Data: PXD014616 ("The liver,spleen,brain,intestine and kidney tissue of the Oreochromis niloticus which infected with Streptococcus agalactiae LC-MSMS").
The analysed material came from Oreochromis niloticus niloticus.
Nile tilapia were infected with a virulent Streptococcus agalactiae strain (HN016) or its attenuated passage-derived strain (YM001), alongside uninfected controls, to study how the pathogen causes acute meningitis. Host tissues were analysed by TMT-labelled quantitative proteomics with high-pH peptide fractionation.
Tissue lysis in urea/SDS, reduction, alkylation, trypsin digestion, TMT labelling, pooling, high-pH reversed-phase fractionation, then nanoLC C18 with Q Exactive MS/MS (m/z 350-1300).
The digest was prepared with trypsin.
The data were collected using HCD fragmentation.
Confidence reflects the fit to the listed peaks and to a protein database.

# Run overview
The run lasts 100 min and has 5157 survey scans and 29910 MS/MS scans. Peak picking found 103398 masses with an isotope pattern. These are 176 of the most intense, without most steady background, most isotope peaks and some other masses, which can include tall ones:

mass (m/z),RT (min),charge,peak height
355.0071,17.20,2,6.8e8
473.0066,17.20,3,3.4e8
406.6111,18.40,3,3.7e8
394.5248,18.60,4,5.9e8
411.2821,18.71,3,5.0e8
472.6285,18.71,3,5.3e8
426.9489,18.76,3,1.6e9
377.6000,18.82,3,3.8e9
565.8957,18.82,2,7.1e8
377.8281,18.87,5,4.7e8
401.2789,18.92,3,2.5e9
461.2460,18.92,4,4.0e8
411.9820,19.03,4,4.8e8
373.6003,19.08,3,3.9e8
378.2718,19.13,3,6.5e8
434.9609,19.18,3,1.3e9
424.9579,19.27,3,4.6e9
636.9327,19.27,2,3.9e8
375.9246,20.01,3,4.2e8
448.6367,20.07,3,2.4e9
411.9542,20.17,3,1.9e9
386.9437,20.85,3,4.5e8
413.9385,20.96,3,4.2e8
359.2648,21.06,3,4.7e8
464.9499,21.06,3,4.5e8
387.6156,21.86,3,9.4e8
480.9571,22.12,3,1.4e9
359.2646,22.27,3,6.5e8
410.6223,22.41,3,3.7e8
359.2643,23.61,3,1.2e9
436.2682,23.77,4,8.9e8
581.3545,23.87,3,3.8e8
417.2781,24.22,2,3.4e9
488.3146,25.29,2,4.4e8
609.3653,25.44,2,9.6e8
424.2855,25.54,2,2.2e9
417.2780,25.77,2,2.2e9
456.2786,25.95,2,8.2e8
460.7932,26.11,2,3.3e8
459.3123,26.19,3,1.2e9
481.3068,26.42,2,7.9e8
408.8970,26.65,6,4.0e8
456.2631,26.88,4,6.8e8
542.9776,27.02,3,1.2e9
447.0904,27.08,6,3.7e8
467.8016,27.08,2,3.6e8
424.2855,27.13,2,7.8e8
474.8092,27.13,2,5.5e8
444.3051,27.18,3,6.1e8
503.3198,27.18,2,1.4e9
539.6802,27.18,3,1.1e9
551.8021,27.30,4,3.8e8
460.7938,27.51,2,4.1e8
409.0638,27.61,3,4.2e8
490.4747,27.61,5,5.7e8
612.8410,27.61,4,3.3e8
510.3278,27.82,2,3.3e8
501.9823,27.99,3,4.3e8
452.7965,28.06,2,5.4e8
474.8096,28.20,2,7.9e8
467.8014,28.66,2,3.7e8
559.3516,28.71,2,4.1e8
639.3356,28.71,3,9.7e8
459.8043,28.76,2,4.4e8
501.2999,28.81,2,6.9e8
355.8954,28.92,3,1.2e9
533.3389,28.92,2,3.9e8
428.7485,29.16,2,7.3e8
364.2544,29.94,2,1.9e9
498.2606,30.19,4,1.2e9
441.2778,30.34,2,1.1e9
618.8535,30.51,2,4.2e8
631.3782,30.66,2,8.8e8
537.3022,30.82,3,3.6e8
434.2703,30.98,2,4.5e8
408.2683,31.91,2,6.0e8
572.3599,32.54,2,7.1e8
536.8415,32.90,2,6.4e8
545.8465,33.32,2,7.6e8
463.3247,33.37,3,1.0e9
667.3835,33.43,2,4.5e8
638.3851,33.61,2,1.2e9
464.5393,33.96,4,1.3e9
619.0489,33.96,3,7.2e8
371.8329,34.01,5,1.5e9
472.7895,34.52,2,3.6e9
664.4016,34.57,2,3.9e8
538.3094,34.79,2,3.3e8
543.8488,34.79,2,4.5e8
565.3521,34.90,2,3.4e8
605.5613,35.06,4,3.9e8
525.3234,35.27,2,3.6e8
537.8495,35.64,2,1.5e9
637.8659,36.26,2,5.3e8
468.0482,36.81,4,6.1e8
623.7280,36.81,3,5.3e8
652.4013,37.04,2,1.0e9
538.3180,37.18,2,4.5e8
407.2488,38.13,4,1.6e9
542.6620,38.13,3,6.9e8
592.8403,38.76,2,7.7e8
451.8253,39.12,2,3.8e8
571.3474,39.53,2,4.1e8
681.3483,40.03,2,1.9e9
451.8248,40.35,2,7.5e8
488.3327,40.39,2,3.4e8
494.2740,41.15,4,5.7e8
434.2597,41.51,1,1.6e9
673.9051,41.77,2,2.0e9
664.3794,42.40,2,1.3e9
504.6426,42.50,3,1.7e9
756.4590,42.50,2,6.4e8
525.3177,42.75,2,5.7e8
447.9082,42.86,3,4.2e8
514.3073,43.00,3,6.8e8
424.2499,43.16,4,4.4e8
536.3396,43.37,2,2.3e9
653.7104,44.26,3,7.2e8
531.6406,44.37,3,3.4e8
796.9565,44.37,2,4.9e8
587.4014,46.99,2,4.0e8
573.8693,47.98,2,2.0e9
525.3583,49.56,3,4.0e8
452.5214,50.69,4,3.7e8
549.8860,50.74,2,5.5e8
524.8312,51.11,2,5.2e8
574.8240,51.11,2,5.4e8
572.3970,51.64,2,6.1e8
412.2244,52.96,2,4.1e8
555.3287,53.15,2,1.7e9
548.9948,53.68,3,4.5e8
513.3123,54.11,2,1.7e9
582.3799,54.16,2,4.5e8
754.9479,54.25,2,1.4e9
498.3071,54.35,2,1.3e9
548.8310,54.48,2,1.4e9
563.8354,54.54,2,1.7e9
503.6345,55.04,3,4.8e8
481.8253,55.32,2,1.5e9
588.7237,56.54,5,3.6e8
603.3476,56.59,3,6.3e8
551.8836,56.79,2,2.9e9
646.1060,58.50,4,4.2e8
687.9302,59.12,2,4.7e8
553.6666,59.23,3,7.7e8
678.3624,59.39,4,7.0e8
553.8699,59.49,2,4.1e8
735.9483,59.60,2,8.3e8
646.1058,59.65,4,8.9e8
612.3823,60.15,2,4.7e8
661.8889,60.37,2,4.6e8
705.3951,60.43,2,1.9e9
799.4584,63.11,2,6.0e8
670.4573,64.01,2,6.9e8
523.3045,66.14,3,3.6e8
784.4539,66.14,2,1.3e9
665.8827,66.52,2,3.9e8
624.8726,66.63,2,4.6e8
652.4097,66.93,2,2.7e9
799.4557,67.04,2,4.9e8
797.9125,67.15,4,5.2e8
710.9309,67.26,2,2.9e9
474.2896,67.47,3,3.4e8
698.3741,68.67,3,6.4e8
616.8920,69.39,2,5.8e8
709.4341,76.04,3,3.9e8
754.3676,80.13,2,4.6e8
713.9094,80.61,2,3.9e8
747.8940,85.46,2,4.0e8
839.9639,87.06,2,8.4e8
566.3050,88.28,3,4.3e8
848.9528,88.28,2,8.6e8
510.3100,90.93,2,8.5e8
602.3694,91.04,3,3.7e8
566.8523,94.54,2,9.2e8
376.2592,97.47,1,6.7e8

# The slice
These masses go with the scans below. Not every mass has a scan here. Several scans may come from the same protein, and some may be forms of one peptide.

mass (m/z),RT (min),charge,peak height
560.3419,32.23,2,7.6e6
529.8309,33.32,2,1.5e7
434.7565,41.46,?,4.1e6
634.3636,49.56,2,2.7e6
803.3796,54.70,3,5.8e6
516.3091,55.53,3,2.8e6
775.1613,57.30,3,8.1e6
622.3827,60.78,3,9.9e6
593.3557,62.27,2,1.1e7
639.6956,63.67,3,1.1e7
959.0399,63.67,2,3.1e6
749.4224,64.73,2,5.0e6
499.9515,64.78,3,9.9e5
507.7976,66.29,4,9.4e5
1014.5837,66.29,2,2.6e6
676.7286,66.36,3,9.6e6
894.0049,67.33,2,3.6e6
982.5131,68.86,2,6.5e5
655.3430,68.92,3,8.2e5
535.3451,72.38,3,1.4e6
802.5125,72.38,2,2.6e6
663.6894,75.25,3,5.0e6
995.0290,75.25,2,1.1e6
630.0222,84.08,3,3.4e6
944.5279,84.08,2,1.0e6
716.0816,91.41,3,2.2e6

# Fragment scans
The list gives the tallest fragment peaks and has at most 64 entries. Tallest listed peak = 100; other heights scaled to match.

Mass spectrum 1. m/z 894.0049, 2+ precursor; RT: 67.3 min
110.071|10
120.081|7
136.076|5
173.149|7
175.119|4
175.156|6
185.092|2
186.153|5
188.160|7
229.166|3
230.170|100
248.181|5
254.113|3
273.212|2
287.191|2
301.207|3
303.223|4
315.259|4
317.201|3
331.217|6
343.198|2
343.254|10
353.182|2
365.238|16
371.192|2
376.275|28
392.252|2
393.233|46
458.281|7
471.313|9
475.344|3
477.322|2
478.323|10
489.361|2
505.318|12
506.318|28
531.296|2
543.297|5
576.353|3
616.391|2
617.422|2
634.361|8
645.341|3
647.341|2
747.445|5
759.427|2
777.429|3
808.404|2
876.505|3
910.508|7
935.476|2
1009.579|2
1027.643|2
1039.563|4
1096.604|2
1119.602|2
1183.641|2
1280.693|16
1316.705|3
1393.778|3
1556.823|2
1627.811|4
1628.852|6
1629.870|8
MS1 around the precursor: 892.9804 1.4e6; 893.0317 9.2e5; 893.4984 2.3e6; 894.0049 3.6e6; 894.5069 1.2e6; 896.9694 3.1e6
Peptide: (tmt)-YLPSSVYLEEK(tmt) selected as M+1
Match probability: 90%
Alternative assignments: none close
Ion assignments: imm. Y (136.076); int PS (185.092); cleaved tag (230.170); a(1) (365.238); int PSSV (371.192); y(1) (376.275); b(1) (393.233); a(2) (478.323); y(2) (505.318); b(2) (506.318); y(3) (634.361); int PSSVYL (647.341); y(4) (747.445); b(5)-H2O (759.427); b(5) (777.429); b(6) (876.505); y(5) (910.508); y(6) (1009.579); b(7) (1039.563); y(7) (1096.604); y(8) (1183.641); y(9) (1280.693); y(10) (1393.778)

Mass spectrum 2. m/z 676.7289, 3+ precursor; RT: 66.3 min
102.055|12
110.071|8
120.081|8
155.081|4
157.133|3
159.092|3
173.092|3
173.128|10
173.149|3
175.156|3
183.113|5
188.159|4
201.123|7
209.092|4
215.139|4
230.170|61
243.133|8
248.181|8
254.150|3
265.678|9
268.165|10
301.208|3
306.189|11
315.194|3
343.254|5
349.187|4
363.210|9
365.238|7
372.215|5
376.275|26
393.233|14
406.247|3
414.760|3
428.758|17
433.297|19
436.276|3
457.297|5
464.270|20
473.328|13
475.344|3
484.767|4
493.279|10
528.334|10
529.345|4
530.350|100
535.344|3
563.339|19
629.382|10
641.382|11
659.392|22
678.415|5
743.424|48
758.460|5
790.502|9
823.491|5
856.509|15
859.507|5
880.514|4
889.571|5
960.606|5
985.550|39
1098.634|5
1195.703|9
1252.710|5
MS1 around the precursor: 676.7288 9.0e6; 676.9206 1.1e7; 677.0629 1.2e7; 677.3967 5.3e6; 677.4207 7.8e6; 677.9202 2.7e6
Peptide: (tmt)-LNATNIELATVEPGK(tmt)
Match probability: 99%
Alternative assignments: none close
Ion assignments: imm. E (102.055); int PG (155.081); int AT (173.092); int TV-CO (173.128); int TV-H2O (183.113); int TV (201.123); int IE-CO (215.139); cleaved tag (230.170); int IE (243.133); y(3)^2 (265.678); b(1) (343.254); y(1) (376.275); y(2) (433.297); b(2) (457.297); b(3) (528.334); y(3) (530.350); b(4) (629.382); y(4)-H2O (641.382); y(4) (659.392); b(5) (743.424); y(5) (758.460); b(6) (856.509); y(6) (859.507); b(7) (985.550); b(8) (1098.634); b(10)-H2O (1252.710)

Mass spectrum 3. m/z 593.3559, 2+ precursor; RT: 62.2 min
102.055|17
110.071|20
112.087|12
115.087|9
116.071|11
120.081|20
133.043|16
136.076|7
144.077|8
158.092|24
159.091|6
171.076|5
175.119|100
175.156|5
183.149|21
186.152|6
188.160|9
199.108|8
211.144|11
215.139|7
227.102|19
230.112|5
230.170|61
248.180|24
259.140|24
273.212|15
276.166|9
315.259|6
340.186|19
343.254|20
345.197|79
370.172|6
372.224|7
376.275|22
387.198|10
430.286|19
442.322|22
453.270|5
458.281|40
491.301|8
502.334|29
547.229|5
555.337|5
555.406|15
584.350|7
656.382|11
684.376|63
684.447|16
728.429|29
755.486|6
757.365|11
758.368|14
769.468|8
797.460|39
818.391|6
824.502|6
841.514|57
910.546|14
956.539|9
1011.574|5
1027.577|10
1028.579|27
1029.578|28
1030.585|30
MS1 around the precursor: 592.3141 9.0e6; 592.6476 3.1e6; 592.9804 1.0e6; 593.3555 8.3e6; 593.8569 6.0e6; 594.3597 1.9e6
Peptide: (tmt)-DLPELLTR
Match probability: 99%
Alternative assignments: none close
Ion assignments: imm. E (102.055); imm. R-NH3 (112.087); y(1)-NH3 (158.092); y(1) (175.119); int LP-CO (183.149); int PE-CO (199.108); int LP (211.144); int LT (215.139); int PE (227.102); cleaved tag (230.170); y(2)-NH3 (259.140); y(2) (276.166); int LPE (340.186); b(1) (345.197); y(3)-NH3 (372.224); a(2) (430.286); int LPEL (453.270); b(2) (458.281); y(4) (502.334); b(3) (555.337); precursor-H2O^2 (584.350); a(4) (656.382); b(4) (684.376); y(6) (728.429); a(5) (769.468); b(5) (797.460); y(7) (841.514); b(6) (910.546)

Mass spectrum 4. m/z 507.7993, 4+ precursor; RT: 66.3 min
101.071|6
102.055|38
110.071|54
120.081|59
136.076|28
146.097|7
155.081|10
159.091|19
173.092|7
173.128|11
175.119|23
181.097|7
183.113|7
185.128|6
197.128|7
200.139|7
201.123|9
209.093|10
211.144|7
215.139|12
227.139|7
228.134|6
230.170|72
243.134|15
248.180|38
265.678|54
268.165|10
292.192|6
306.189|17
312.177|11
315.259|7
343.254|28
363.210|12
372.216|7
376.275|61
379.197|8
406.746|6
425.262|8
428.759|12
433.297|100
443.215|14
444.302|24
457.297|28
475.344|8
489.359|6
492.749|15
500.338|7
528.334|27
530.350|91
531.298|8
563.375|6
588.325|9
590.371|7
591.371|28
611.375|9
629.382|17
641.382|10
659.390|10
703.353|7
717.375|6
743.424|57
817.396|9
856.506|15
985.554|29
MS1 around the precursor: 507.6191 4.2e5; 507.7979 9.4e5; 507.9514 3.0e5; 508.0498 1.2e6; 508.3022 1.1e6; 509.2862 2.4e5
The same neutral mass as scan 2, in a different charge state and at about the same time. The peaks in common include that scan's b(5), b(6), b(7), y(1), y(2), y(3), y(3)^2 and y(4).
Peptide: (tmt)-LNATNIELATVEPGK(tmt)
Match probability: 99%
Alternative assignments: none close
Ion assignments: imm. E (102.055); int PG (155.081); int AT (173.092); int TV-CO (173.128); int TV-H2O (183.113); int LA (185.128); int NI-CO (200.139); int TV (201.123); int IE-CO (215.139); int NI (228.134); cleaved tag (230.170); int IE (243.134); y(3)^2 (265.678); a(1) (315.259); b(1) (343.254); y(1) (376.275); y(2) (433.297); b(2) (457.297); a(3) (500.338); b(3) (528.334); y(3) (530.350); b(4)-H2O (611.375); b(4) (629.382); y(4)-H2O (641.382); y(4) (659.390); b(5) (743.424); b(6) (856.506); b(7) (985.554)

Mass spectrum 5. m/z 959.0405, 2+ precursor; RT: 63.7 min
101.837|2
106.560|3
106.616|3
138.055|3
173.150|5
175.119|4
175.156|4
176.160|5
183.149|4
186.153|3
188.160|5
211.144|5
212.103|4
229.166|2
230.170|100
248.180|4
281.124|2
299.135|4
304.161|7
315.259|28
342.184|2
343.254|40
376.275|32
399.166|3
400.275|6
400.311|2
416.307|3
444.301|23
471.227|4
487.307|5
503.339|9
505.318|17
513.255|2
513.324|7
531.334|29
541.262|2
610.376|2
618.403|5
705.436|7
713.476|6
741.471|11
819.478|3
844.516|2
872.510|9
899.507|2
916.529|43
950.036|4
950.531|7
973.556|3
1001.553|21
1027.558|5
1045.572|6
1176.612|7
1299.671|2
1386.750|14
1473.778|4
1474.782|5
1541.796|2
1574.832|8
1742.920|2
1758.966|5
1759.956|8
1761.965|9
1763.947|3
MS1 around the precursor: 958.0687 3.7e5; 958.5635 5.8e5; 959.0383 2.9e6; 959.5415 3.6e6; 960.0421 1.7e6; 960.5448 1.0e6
Peptide: (tmt)-ITSPLMEPNSIEK(tmt)
Match probability: 99%
Alternative assignments: none close
Ion assignments: int PL-CO (183.149); int PL (211.144); int PN (212.103); cleaved tag (230.170); int PNS-H2O (281.124); int PNS (299.135); a(1) (315.259); int PLM (342.184); b(1) (343.254); y(1) (376.275); a(2) (416.307); b(2) (444.301); int PLME (471.227); y(2)-H2O (487.307); a(3) (503.339); y(2) (505.318); b(3)-H2O (513.324); b(3) (531.334); int PNSIE (541.262); b(4)-H2O (610.376); y(3) (618.403); y(4) (705.436); a(5) (713.476); b(5) (741.471); y(5) (819.478); a(6) (844.516); b(6) (872.510); y(6)-NH3 (899.507); y(6) (916.529); precursor-H2O^2 (950.036); precursor-NH3^2 (950.531); a(7) (973.556); b(7) (1001.553); y(7)-H2O (1027.558); y(7) (1045.572); y(8) (1176.612); b(10) (1299.671); y(10) (1386.750); y(11) (1473.778); y(11) 13C (1474.782); b(12) (1541.796); y(12) (1574.832)

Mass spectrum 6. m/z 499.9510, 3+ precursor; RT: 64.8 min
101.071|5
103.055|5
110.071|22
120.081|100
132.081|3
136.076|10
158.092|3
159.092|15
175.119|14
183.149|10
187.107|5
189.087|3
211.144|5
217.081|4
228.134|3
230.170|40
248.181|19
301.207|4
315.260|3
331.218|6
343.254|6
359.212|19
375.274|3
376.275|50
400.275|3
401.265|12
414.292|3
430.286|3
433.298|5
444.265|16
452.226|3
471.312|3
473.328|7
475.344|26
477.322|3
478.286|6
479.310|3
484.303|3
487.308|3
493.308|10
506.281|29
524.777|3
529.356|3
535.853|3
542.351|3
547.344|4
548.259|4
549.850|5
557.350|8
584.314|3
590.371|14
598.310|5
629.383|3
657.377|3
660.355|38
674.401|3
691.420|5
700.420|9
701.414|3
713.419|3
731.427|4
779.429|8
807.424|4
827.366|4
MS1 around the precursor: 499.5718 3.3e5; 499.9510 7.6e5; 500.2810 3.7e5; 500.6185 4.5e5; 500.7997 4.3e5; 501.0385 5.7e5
Peptide: (tmt)-EFPGFTDVK(tmt)
Match probability: 99%
Alternative assignments: none close
Ion assignments: imm. F (120.081); int TD-CO (189.087); int TD (217.081); cleaved tag (230.170); a(1) (331.218); b(1) (359.212); y(1) (376.275); y(2) (475.344); a(2) (478.286); b(2) (506.281); y(3) (590.371); b(4) (660.355); y(4) (691.420); a(5) (779.429); b(5) (807.424)

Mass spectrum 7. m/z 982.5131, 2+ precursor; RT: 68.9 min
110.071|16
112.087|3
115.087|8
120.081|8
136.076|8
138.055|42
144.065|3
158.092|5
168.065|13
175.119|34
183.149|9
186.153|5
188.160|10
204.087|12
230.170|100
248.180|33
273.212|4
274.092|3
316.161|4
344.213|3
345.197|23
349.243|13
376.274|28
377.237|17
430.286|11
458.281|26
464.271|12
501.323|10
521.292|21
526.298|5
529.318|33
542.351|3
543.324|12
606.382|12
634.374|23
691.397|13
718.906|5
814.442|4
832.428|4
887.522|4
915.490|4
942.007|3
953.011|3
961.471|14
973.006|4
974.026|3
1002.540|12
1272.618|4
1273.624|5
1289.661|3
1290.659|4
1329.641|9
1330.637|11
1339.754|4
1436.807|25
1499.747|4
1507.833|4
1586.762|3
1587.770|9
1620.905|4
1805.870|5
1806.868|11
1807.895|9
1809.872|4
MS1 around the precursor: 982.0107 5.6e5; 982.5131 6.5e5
Peptide: (tmt)-FSGIGPVDETGMPIASR selected as M+1
Match probability: 99%
Alternative assignments: none close
Ion assignments: imm. R-NH3 (112.087); imm. F (120.081); y(1)-NH3 (158.092); y(1) (175.119); cleaved tag (230.170); y(3)-NH3 (316.161); a(1) (349.243); b(1) (377.237); b(2) (464.271); b(3) (521.292); y(5)-NH3 (526.298); y(5) (543.324); a(4) (606.382); b(4) (634.374); b(5) (691.397); y(8) (832.428); b(7) (887.522); y(9) (961.471); precursor-H2O^2 (973.006); b(8) (1002.540); y(12) (1272.618); y(12) 13C (1273.624); b(11) (1289.661); b(11) 13C (1290.659); y(13) (1329.641); y(13) 13C (1330.637); y(15) (1499.747); y(16) (1586.762); y(16) 13C (1587.770)

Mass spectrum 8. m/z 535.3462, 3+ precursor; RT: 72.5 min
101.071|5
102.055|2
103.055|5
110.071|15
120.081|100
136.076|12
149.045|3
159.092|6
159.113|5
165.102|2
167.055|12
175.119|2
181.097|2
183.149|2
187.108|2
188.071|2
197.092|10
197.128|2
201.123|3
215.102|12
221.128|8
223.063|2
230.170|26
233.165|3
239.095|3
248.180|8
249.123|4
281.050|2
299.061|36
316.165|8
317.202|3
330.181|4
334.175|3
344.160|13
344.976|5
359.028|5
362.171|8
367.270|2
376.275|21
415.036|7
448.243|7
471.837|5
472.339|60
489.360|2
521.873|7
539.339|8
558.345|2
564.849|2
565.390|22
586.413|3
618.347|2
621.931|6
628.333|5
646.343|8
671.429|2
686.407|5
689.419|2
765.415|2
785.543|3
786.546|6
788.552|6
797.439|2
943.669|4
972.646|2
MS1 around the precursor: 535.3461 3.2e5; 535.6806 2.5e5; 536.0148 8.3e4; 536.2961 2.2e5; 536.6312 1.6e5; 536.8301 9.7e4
Peptide: (ac)-ATFISVPLK(tmt)K(tmt)
Match probability: 99%
Alternative assignments: none close
Ion assignments: imm. F (120.081); a(2) (187.108); b(2)-H2O (197.092); int VP (197.128); int IS (201.123); b(2) (215.102); int TF-CO (221.128); cleaved tag (230.170); int TF (249.123); a(3) (334.175); b(3)-H2O (344.160); b(3) (362.171); y(2)^2 (367.270); y(1) (376.275); y(4)^2 (472.339); y(5)^2 (521.873); y(6)^2 (565.390); y(7)^2 (621.931); y(4) (943.669)

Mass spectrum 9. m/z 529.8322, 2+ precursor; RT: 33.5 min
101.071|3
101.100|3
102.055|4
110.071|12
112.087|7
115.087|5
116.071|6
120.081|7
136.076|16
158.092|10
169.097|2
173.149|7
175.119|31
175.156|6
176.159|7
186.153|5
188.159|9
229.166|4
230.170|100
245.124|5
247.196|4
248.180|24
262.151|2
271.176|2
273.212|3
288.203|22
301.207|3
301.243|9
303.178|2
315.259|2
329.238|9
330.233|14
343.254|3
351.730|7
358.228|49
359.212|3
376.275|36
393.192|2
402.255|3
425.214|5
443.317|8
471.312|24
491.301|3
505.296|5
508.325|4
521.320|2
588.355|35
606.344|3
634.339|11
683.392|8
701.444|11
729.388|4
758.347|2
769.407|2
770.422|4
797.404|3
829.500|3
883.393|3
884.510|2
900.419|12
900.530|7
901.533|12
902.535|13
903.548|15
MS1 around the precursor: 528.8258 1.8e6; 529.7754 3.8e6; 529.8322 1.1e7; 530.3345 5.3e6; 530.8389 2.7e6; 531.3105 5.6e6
Peptide: no peptide assigned

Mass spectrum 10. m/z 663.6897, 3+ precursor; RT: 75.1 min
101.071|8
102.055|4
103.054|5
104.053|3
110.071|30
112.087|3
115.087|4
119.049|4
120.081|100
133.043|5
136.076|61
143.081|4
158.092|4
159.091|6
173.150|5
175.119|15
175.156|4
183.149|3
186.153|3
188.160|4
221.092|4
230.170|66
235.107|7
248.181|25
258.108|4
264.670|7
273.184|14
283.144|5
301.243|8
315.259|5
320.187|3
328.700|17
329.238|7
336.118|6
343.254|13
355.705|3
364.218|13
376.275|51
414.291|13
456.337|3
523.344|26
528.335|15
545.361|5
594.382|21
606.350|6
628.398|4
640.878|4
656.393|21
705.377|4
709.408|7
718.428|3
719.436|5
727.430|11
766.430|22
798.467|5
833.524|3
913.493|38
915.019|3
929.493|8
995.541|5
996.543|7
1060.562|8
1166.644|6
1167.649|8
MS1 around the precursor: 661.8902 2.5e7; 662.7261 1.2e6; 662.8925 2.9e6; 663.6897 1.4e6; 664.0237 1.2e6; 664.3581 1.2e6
Peptide: (tmt)-LANQAADFYGDAFK(tmt)
Match probability: 99%
Alternative assignments: none close
Ion assignments: imm. Q (101.071); int AA-CO (115.087); imm. F (120.081); imm. Y (136.076); int AA (143.081); int YG (221.092); cleaved tag (230.170); int AAD (258.108); a(1) (315.259); int YGD (336.118); b(1) (343.254); y(1) (376.275); b(2) (414.291); y(2) (523.344); b(3) (528.335); y(3) (594.382); a(4) (628.398); b(4) (656.393); y(4) (709.408); b(5) (727.430); y(5) (766.430); b(6) (798.467); b(7) (913.493); y(6) (929.493); b(8) (1060.562)

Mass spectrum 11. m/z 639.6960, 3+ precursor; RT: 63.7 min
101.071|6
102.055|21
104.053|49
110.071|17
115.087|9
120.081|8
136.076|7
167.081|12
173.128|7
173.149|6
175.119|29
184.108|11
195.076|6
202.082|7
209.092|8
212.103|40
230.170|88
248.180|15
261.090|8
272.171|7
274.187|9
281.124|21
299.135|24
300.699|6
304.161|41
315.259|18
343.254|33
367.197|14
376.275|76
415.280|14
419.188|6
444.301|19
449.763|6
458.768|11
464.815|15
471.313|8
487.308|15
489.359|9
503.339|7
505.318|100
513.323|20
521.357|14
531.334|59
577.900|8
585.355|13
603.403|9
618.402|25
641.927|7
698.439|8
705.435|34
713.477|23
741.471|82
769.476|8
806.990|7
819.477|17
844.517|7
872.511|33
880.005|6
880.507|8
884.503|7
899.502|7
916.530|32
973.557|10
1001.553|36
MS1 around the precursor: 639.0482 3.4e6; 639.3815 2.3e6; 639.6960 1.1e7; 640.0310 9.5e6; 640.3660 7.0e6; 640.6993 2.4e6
Same neutral mass as scan 5, in a different charge state and at about the same time. Recurring here: scan 5's b(6), b(7), y(1), y(2), y(3), y(4), y(5) and y(6).
Peptide: (tmt)-ITSPLMEPNSIEK(tmt)
Match probability: 99%
Alternative assignments: none close
Ion assignments: imm. E (102.055); imm. M (104.053); int PN-CO (184.108); int NS (202.082); int PN (212.103); cleaved tag (230.170); int ME (261.090); int PNS-H2O (281.124); int PNS (299.135); y(3)-H2O^2 (300.699); a(1) (315.259); b(1) (343.254); y(1) (376.275); b(2) (444.301); y(6)-H2O^2 (449.763); y(6)^2 (458.768); y(2)-H2O (487.308); a(3) (503.339); y(2) (505.318); b(3)-H2O (513.323); b(3) (531.334); y(3) (618.402); y(4) (705.435); a(5) (713.477); b(5) (741.471); y(5) (819.477); a(6) (844.517); b(6) (872.511); y(6)-NH3 (899.502); y(6) (916.530); a(7) (973.557); b(7) (1001.553)

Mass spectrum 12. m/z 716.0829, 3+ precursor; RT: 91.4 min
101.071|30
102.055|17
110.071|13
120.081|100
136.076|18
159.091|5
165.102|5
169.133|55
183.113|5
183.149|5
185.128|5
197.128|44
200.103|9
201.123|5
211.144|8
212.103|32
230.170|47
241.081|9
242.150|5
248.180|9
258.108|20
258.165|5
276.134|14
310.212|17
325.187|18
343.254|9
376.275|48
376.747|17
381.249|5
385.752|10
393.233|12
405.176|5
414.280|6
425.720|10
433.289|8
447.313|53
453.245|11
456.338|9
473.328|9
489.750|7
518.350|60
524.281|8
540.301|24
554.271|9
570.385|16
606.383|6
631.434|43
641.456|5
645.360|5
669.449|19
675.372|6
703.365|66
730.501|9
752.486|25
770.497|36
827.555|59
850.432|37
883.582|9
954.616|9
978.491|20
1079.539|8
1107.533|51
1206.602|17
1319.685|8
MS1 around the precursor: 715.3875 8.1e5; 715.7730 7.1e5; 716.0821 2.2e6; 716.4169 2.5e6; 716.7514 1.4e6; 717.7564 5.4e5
Peptide: (tmt)-YFYFQEVLPVLAAK(tmt)
Match probability: 99%
Alternative assignments: none close
Ion assignments: imm. Q (101.071); imm. E (102.055); imm. F (120.081); imm. Y (136.076); int PV-CO (169.133); int LP-CO (183.149); int LA (185.128); int PV (197.128); int LP (211.144); cleaved tag (230.170); int QE (258.108); int FQ (276.134); int VLP (310.212); y(1) (376.275); int PVLA (381.249); b(1) (393.233); int FQE (405.176); y(6)^2 (414.280); y(2) (447.313); y(3) (518.350); b(2) (540.301); y(4) (631.434); a(3) (675.372); b(3) (703.365); y(5) (730.501); y(6) (827.555); b(4) (850.432); b(5) (978.491); a(6) (1079.539); b(6) (1107.533); b(7) (1206.602); b(8) (1319.685)

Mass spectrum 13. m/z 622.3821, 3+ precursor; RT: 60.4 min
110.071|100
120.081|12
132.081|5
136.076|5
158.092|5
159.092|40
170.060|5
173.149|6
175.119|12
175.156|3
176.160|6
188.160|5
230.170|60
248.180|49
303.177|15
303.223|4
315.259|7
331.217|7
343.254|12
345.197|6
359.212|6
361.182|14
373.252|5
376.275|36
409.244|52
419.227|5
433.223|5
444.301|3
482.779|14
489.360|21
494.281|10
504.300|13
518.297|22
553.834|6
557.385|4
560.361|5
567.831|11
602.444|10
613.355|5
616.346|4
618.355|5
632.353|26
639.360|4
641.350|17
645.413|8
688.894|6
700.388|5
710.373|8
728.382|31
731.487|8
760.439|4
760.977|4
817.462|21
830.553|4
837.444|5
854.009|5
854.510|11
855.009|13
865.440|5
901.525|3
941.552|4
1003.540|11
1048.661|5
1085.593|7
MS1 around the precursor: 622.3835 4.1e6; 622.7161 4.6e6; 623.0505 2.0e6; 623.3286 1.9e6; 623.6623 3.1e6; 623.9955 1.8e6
Peptide: (tmt)-DK(tmt)DFAVEIIK(tmt)
Match probability: 99%
Alternative assignments: none close
Ion assignments: imm. F (120.081); cleaved tag (230.170); b(1) (345.197); y(1) (376.275); b(3)^2 (409.244); b(4)^2 (482.779); y(2) (489.360); b(5)^2 (518.297); b(6)^2 (567.831); y(3) (602.444); b(7)^2 (632.353); b(8)^2 (688.894); y(4) (731.487); y(9)^2 (760.977); y(5) (830.553); y(7) (1048.661)

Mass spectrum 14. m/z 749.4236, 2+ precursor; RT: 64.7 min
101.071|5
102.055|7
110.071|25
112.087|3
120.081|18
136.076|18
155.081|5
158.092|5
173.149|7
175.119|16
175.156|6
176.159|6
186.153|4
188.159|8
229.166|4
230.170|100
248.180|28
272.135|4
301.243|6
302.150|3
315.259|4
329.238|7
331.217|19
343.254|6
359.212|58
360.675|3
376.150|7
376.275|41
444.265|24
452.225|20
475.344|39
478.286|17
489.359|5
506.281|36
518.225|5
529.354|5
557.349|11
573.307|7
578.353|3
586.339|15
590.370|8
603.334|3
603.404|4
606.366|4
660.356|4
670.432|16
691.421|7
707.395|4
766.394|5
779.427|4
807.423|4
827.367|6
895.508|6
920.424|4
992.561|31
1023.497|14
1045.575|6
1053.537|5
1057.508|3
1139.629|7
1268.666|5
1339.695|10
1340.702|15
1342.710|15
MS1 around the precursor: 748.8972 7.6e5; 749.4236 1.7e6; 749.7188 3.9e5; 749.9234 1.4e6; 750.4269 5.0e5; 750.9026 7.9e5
Same neutral mass as scan 6, at another charge and at about the same time. Shared peaks include scan 6's b(1), b(2), b(4), b(5), y(1), y(2), y(3) and y(4).
Peptide: (tmt)-EFPGFTDVK(tmt)
Match probability: 99%
Alternative assignments: none close
Ion assignments: imm. E (102.055); imm. F (120.081); cleaved tag (230.170); int FPG (302.150); a(1) (331.217); b(1) (359.212); y(1) (376.275); y(2) (475.344); a(2) (478.286); b(2) (506.281); int PGFTD (518.225); y(3) (590.370); b(3) (603.334); b(4) (660.356); y(4) (691.421); a(5) (779.427); b(5) (807.423); y(6) (895.508); y(7) (992.561); b(7) (1023.497); y(8) (1139.629)

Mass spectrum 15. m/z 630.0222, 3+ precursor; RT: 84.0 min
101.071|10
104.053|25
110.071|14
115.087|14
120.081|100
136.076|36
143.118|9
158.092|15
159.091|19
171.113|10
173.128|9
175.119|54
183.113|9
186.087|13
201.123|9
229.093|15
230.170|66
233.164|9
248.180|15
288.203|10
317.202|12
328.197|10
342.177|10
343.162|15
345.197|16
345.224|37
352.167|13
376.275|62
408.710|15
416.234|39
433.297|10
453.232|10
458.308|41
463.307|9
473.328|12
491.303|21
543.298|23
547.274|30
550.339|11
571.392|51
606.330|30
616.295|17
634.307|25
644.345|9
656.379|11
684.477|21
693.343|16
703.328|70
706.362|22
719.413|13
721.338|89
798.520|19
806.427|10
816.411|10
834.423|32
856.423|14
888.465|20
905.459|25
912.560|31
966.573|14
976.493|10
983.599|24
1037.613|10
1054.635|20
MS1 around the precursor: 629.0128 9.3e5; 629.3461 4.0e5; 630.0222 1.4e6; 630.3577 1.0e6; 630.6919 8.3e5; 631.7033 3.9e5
Peptide: (tmt)-DAMSSLAANNLLLGLR
Match probability: 99%
Alternative assignments: none close
Ion assignments: imm. M (104.053); int LG-CO (143.118); y(1)-NH3 (158.092); int LG (171.113); int SL-CO (173.128); y(1) (175.119); int SL-H2O (183.113); int AN (186.087); int SL (201.123); int NN (229.093); cleaved tag (230.170); y(2) (288.203); a(1) (317.202); y(3)-NH3 (328.197); int NNL (342.177); b(1) (345.197); y(3) (345.224); b(2) (416.234); y(4) (458.308); b(3) (547.274); y(5) (571.392); b(4)-H2O (616.295); b(4) (634.307); y(6) (684.477); a(5) (693.343); b(5)-H2O (703.328); b(5) (721.338); y(7) (798.520); a(6) (806.427); b(6)-H2O (816.411); b(6) (834.423); b(7) (905.459); y(8) (912.560); y(9)-NH3 (966.573); b(8) (976.493); y(9) (983.599); y(10)-NH3 (1037.613); y(10) (1054.635)

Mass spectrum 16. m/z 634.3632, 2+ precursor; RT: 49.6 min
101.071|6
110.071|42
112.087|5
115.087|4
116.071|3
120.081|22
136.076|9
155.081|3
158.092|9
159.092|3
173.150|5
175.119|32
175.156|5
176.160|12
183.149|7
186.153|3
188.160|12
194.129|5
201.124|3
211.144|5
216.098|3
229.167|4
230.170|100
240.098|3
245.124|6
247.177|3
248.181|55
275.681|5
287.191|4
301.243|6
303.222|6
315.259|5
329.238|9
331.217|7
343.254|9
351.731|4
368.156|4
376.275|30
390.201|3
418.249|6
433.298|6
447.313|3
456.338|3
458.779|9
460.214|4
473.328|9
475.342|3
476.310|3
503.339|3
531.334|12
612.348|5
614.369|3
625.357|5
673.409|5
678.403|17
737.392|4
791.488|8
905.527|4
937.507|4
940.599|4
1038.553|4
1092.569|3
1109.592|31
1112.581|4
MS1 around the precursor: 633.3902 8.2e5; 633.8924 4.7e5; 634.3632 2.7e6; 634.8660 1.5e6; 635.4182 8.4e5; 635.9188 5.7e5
Peptide: (tmt)-TSIFINTSR
Match probability: 99%
Alternative assignments: none close
Ion assignments: imm. R-NH3 (112.087); imm. F (120.081); y(1)-NH3 (158.092); y(1) (175.119); cleaved tag (230.170); y(2)-NH3 (245.124); a(1) (303.222); b(1) (331.217); b(2) (418.249); y(4)-NH3 (460.214); a(3) (503.339); b(3) (531.334); precursor-H2O^2 (625.357); b(4) (678.403); y(6) (737.392); b(5) (791.488); b(6) (905.527); y(8) (937.507)

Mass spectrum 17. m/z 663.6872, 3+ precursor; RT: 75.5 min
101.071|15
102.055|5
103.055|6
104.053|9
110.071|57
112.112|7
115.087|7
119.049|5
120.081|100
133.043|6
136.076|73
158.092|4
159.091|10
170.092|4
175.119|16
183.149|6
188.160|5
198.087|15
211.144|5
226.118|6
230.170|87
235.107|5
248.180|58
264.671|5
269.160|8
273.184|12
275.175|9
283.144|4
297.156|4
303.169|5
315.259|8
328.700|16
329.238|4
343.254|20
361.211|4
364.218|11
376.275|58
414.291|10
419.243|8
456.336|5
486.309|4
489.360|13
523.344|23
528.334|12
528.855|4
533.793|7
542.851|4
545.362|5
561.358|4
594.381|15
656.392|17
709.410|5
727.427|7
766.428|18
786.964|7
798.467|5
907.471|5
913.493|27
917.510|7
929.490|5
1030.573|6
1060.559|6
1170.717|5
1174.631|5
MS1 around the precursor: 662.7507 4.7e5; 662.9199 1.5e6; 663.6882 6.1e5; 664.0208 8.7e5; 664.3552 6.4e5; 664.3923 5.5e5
The same precursor as scan 10 and at about the same time. Shared peaks include that scan's b(7), b(8), y(1), y(2), y(3), y(4), y(5) and y(6).
Peptide: (tmt)-LANQAADFYGDAFK(tmt)
Match probability: 99%
Alternative assignments: none close
Ion assignments: imm. Q (101.071); imm. F (120.081); imm. Y (136.076); cleaved tag (230.170); a(1) (315.259); b(1) (343.254); y(1) (376.275); b(2) (414.291); y(2) (523.344); b(3) (528.334); y(3) (594.381); b(4) (656.392); y(4) (709.410); b(5) (727.427); y(5) (766.428); b(6) (798.467); b(7) (913.493); y(6) (929.490); b(8) (1060.559)

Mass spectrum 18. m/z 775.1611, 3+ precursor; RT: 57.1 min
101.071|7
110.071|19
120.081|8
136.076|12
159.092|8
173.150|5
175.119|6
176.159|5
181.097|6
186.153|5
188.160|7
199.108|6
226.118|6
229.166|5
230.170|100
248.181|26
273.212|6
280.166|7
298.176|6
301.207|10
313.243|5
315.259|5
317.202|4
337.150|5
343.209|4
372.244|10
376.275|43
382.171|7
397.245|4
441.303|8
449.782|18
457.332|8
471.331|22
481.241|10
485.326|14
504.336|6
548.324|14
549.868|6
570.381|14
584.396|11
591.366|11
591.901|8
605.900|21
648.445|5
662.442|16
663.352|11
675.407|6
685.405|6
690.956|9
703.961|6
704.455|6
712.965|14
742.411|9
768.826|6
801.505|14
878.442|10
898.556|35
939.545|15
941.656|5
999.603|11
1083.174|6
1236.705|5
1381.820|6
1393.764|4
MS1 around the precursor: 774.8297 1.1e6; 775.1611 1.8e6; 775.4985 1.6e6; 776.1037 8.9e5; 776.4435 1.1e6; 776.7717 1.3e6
Peptide: (tmt)-AALVK(tmt)PTAITPPLSQK(tmt) selected as M+1
Match probability: 99%
Alternative assignments: none close
Ion assignments: imm. Q (101.071); int PT-H2O (181.097); int PT (199.108); cleaved tag (230.170); a(1) (273.212); int PLS-H2O (280.166); int PLS (298.176); b(1) (301.207); b(2) (372.244); y(1) (376.275); y(6)^2 (449.782); a(3) (457.332); b(5)^2 (471.331); b(3) (485.326); y(2) (504.336); b(7)^2 (570.381); b(4) (584.396); y(3) (591.366); b(8)^2 (605.900); b(9)^2 (662.442); b(10)-H2O^2 (703.961); y(4) (704.455); b(10)^2 (712.965); precursor-H2O^3 (768.826); y(5) (801.505); y(6) (898.556); b(5) (941.656); y(7) (999.603); y(11) (1381.820)

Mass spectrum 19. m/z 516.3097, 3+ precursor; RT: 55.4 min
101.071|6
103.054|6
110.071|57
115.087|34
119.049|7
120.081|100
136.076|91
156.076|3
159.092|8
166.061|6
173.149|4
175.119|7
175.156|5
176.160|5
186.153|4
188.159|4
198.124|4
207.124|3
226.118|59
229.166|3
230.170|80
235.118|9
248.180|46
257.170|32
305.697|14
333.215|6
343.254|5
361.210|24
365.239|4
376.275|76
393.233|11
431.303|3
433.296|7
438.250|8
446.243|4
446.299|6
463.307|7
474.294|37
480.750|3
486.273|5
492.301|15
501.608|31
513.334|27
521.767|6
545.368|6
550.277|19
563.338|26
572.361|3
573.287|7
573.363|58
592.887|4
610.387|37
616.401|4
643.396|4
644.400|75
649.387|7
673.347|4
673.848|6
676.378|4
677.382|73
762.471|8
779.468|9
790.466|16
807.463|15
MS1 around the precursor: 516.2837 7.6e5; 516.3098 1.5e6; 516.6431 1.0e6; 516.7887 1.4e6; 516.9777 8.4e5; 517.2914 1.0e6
Peptide: (tmt)-YVANIFPHK(tmt)
Match probability: 99%
Alternative assignments: none close
Ion assignments: imm. H (110.071); imm. F (120.081); imm. Y (136.076); int PH-CO (207.124); cleaved tag (230.170); int PH (235.118); y(2)^2 (257.170); y(3)^2 (305.697); a(1) (365.239); y(1) (376.275); b(1) (393.233); b(2)-H2O (474.294); b(2) (492.301); y(2) (513.334); b(3) (563.338); y(3) (610.387); a(4) (649.387); b(4) (677.382); a(5) (762.471); b(5) (790.466)

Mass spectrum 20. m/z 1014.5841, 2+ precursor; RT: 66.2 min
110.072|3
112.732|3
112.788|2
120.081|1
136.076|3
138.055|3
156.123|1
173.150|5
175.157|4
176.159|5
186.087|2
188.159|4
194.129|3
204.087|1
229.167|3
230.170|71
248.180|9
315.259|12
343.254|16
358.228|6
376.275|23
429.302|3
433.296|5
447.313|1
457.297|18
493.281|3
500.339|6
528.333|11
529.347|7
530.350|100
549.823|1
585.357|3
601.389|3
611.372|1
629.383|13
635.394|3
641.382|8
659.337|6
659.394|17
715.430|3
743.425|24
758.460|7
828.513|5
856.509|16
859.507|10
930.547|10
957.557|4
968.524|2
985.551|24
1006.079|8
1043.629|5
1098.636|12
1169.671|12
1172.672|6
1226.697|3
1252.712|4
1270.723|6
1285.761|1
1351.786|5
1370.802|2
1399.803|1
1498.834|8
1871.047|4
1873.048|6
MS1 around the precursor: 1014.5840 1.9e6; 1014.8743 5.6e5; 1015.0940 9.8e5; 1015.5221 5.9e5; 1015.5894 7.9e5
The same neutral mass as scan 2, at another charge and at about the same time. The peaks in common include scan 2's b(7), b(8), y(1), y(2), y(3), y(4), y(5) and y(6).
Peptide: (tmt)-LNATNIELATVEPGK(tmt)
Match probability: 99%
Alternative assignments: none close
Ion assignments: int NA (186.087); cleaved tag (230.170); a(1) (315.259); b(1) (343.254); y(1) (376.275); a(2) (429.302); y(2) (433.296); b(2) (457.297); a(3) (500.339); b(3) (528.333); y(3) (530.350); a(4) (601.389); b(4)-H2O (611.372); b(4) (629.383); y(4)-H2O (641.382); y(4) (659.394); a(5) (715.430); b(5) (743.425); y(5) (758.460); a(6) (828.513); b(6) (856.509); y(6) (859.507); y(7) (930.547); a(7) (957.557); b(7)-NH3 (968.524); b(7) (985.551); precursor-NH3^2 (1006.079); y(8) (1043.629); b(8) (1098.636); b(9) (1169.671); y(9) (1172.672); b(10)-H2O (1252.712); b(10) (1270.723); y(10) (1285.761); b(11)-H2O (1351.786); y(11) (1399.803); b(12) (1498.834)

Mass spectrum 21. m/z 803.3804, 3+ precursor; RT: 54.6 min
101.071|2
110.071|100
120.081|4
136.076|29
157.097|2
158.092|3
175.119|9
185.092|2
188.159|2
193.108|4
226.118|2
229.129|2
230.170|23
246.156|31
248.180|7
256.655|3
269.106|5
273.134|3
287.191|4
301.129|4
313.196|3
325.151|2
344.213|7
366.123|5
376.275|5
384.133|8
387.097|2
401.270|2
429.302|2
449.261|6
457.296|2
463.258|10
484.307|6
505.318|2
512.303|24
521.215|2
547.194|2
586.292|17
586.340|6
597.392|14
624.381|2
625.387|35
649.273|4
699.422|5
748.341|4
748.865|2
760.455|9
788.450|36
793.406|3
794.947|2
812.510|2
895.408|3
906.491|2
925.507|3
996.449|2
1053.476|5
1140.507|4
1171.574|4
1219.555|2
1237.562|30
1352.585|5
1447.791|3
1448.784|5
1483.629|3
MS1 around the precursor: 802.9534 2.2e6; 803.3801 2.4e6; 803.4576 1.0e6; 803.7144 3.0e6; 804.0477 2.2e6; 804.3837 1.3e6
Peptide: (tmt)-GPQLYHMDPSGTFVQC(cam)DAR
Match probability: 99%
Alternative assignments: none close
Ion assignments: imm. Q (101.071); imm. H (110.071); imm. F (120.081); imm. Y (136.076); int PS-CO (157.097); y(1)-NH3 (158.092); y(1) (175.119); int PS (185.092); int PQ (226.118); y(2)-NH3 (229.129); cleaved tag (230.170); y(2) (246.156); int HM (269.106); int YH-CO (273.134); b(1) (287.191); int YH (301.129); int HMD (384.133); b(6)^2 (463.258); a(3) (484.307); b(3) (512.303); y(4) (521.215); int YHMD (547.194); b(8)^2 (586.292); a(4) (597.392); b(4) (625.387); y(5) (649.273); y(6) (748.341); a(5) (760.455); b(5) (788.450); y(7) (895.408); b(6) (925.507); y(8) (996.449); y(9) (1053.476); y(10) (1140.507); b(8) (1171.574); y(11)-H2O (1219.555); y(11) (1237.562); y(12) (1352.585); y(13) (1483.629)
Probable co-eluting peptide: (tmt)-NIELIC(cam)QEK(tmt), 2+, precursor 802.96. Ions: y(1) (376.275); b(2) (457.296); y(2) (505.318); b(3) (586.340); b(4) (699.422); y(4) (793.406); b(5) (812.510); y(5) (906.491)

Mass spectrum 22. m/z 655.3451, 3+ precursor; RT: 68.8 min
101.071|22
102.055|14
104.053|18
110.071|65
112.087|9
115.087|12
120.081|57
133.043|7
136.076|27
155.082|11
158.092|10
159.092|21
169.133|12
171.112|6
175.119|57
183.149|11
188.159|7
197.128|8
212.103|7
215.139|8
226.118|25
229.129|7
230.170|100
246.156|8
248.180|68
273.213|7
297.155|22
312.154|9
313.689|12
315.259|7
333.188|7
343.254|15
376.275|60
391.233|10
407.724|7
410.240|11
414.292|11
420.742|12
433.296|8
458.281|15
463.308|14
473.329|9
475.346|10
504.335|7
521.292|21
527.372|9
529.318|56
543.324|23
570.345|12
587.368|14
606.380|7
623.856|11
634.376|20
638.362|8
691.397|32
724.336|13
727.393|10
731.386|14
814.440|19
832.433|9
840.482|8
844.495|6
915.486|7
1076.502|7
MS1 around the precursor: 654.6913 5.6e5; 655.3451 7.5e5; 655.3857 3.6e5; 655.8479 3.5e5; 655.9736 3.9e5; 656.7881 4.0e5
Peptide: (tmt)-FSGIGPVDETGMPIASR selected as M+1
Match probability: 98%
Alternative assignments: none close
Ion assignments: imm. E (102.055); imm. M (104.053); imm. R-NH3 (112.087); imm. F (120.081); y(1)-NH3 (158.092); y(1) (175.119); cleaved tag (230.170); int PVD (312.154); y(3) (333.188); b(3) (521.292); y(5) (543.324); a(4) (606.380); b(4) (634.376); b(5) (691.397); y(7) (731.386); y(8) (832.433); y(10) (1076.502)

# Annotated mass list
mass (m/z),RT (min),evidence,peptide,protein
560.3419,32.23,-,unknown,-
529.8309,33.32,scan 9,unknown,-
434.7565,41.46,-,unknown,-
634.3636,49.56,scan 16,(tmt)-TSIFINTSR,grhprb
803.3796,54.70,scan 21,(tmt)-GPQLYHMDPSGTFVQC(cam)DAR,PSMA5
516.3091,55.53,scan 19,(tmt)-YVANIFPHK(tmt),PPA2
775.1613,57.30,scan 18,(tmt)-AALVK(tmt)PTAITPPLSQK(tmt) selected as M+1,pdcd6ip
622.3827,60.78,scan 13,(tmt)-DK(tmt)DFAVEIIK(tmt),PPA2
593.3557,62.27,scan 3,(tmt)-DLPELLTR,pdcd6ip
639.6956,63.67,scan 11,(tmt)-ITSPLMEPNSIEK(tmt),PSMA5
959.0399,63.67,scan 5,(tmt)-ITSPLMEPNSIEK(tmt),PSMA5
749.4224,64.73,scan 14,(tmt)-EFPGFTDVK(tmt),TXNDC5
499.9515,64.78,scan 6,(tmt)-EFPGFTDVK(tmt),TXNDC5
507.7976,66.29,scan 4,(tmt)-LNATNIELATVEPGK(tmt),PSMA5
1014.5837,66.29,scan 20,(tmt)-LNATNIELATVEPGK(tmt),PSMA5
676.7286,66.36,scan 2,(tmt)-LNATNIELATVEPGK(tmt),PSMA5
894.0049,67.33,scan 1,(tmt)-YLPSSVYLEEK(tmt) selected as M+1,CORO7
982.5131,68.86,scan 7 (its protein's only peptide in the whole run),(tmt)-FSGIGPVDETGMPIASR selected as M+1,sorbs3 (rests on one peptide)
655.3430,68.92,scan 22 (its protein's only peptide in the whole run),(tmt)-FSGIGPVDETGMPIASR selected as M+1,sorbs3 (rests on one peptide)
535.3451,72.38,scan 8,(ac)-ATFISVPLK(tmt)K(tmt),pdcd6ip
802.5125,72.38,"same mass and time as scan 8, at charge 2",(ac)-ATFISVPLK(tmt)K(tmt),pdcd6ip
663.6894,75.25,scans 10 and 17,(tmt)-LANQAADFYGDAFK(tmt),pdcd6ip
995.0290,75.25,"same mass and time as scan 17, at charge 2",(tmt)-LANQAADFYGDAFK(tmt),pdcd6ip
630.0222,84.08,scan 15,(tmt)-DAMSSLAANNLLLGLR,grhprb
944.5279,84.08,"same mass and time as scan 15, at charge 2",(tmt)-DAMSSLAANNLLLGLR,grhprb
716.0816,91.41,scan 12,(tmt)-YFYFQEVLPVLAAK(tmt),pdcd6ip

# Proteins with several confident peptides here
- Scans 2, 4, 5, 11, 20 and 21: 3 peptides of Proteasome subunit alpha type (PSMA5, I3KT68). These scans cover residues 54-66, 150-168 and 210-224 of its 241 residues.
- Scans 3, 8, 10, 12, 17 and 18: 5 peptides of Programmed cell death 6-interacting protein (pdcd6ip, I3J204). These scans cover residues 2-11, 215-228, 239-252, 339-354 and 443-450 of its 884 residues.
- Scans 13 and 19: 2 peptides of inorganic diphosphatase (PPA2, A0A669C7J5). These scans cover residues 139-147 and 271-280 of its 354 residues.
- Scans 15 and 16: 2 peptides of Glyoxylate reductase/hydroxypyruvate reductase (grhprb, I3JQS5). These scans cover residues 268-276 and 334-349 of its 359 residues.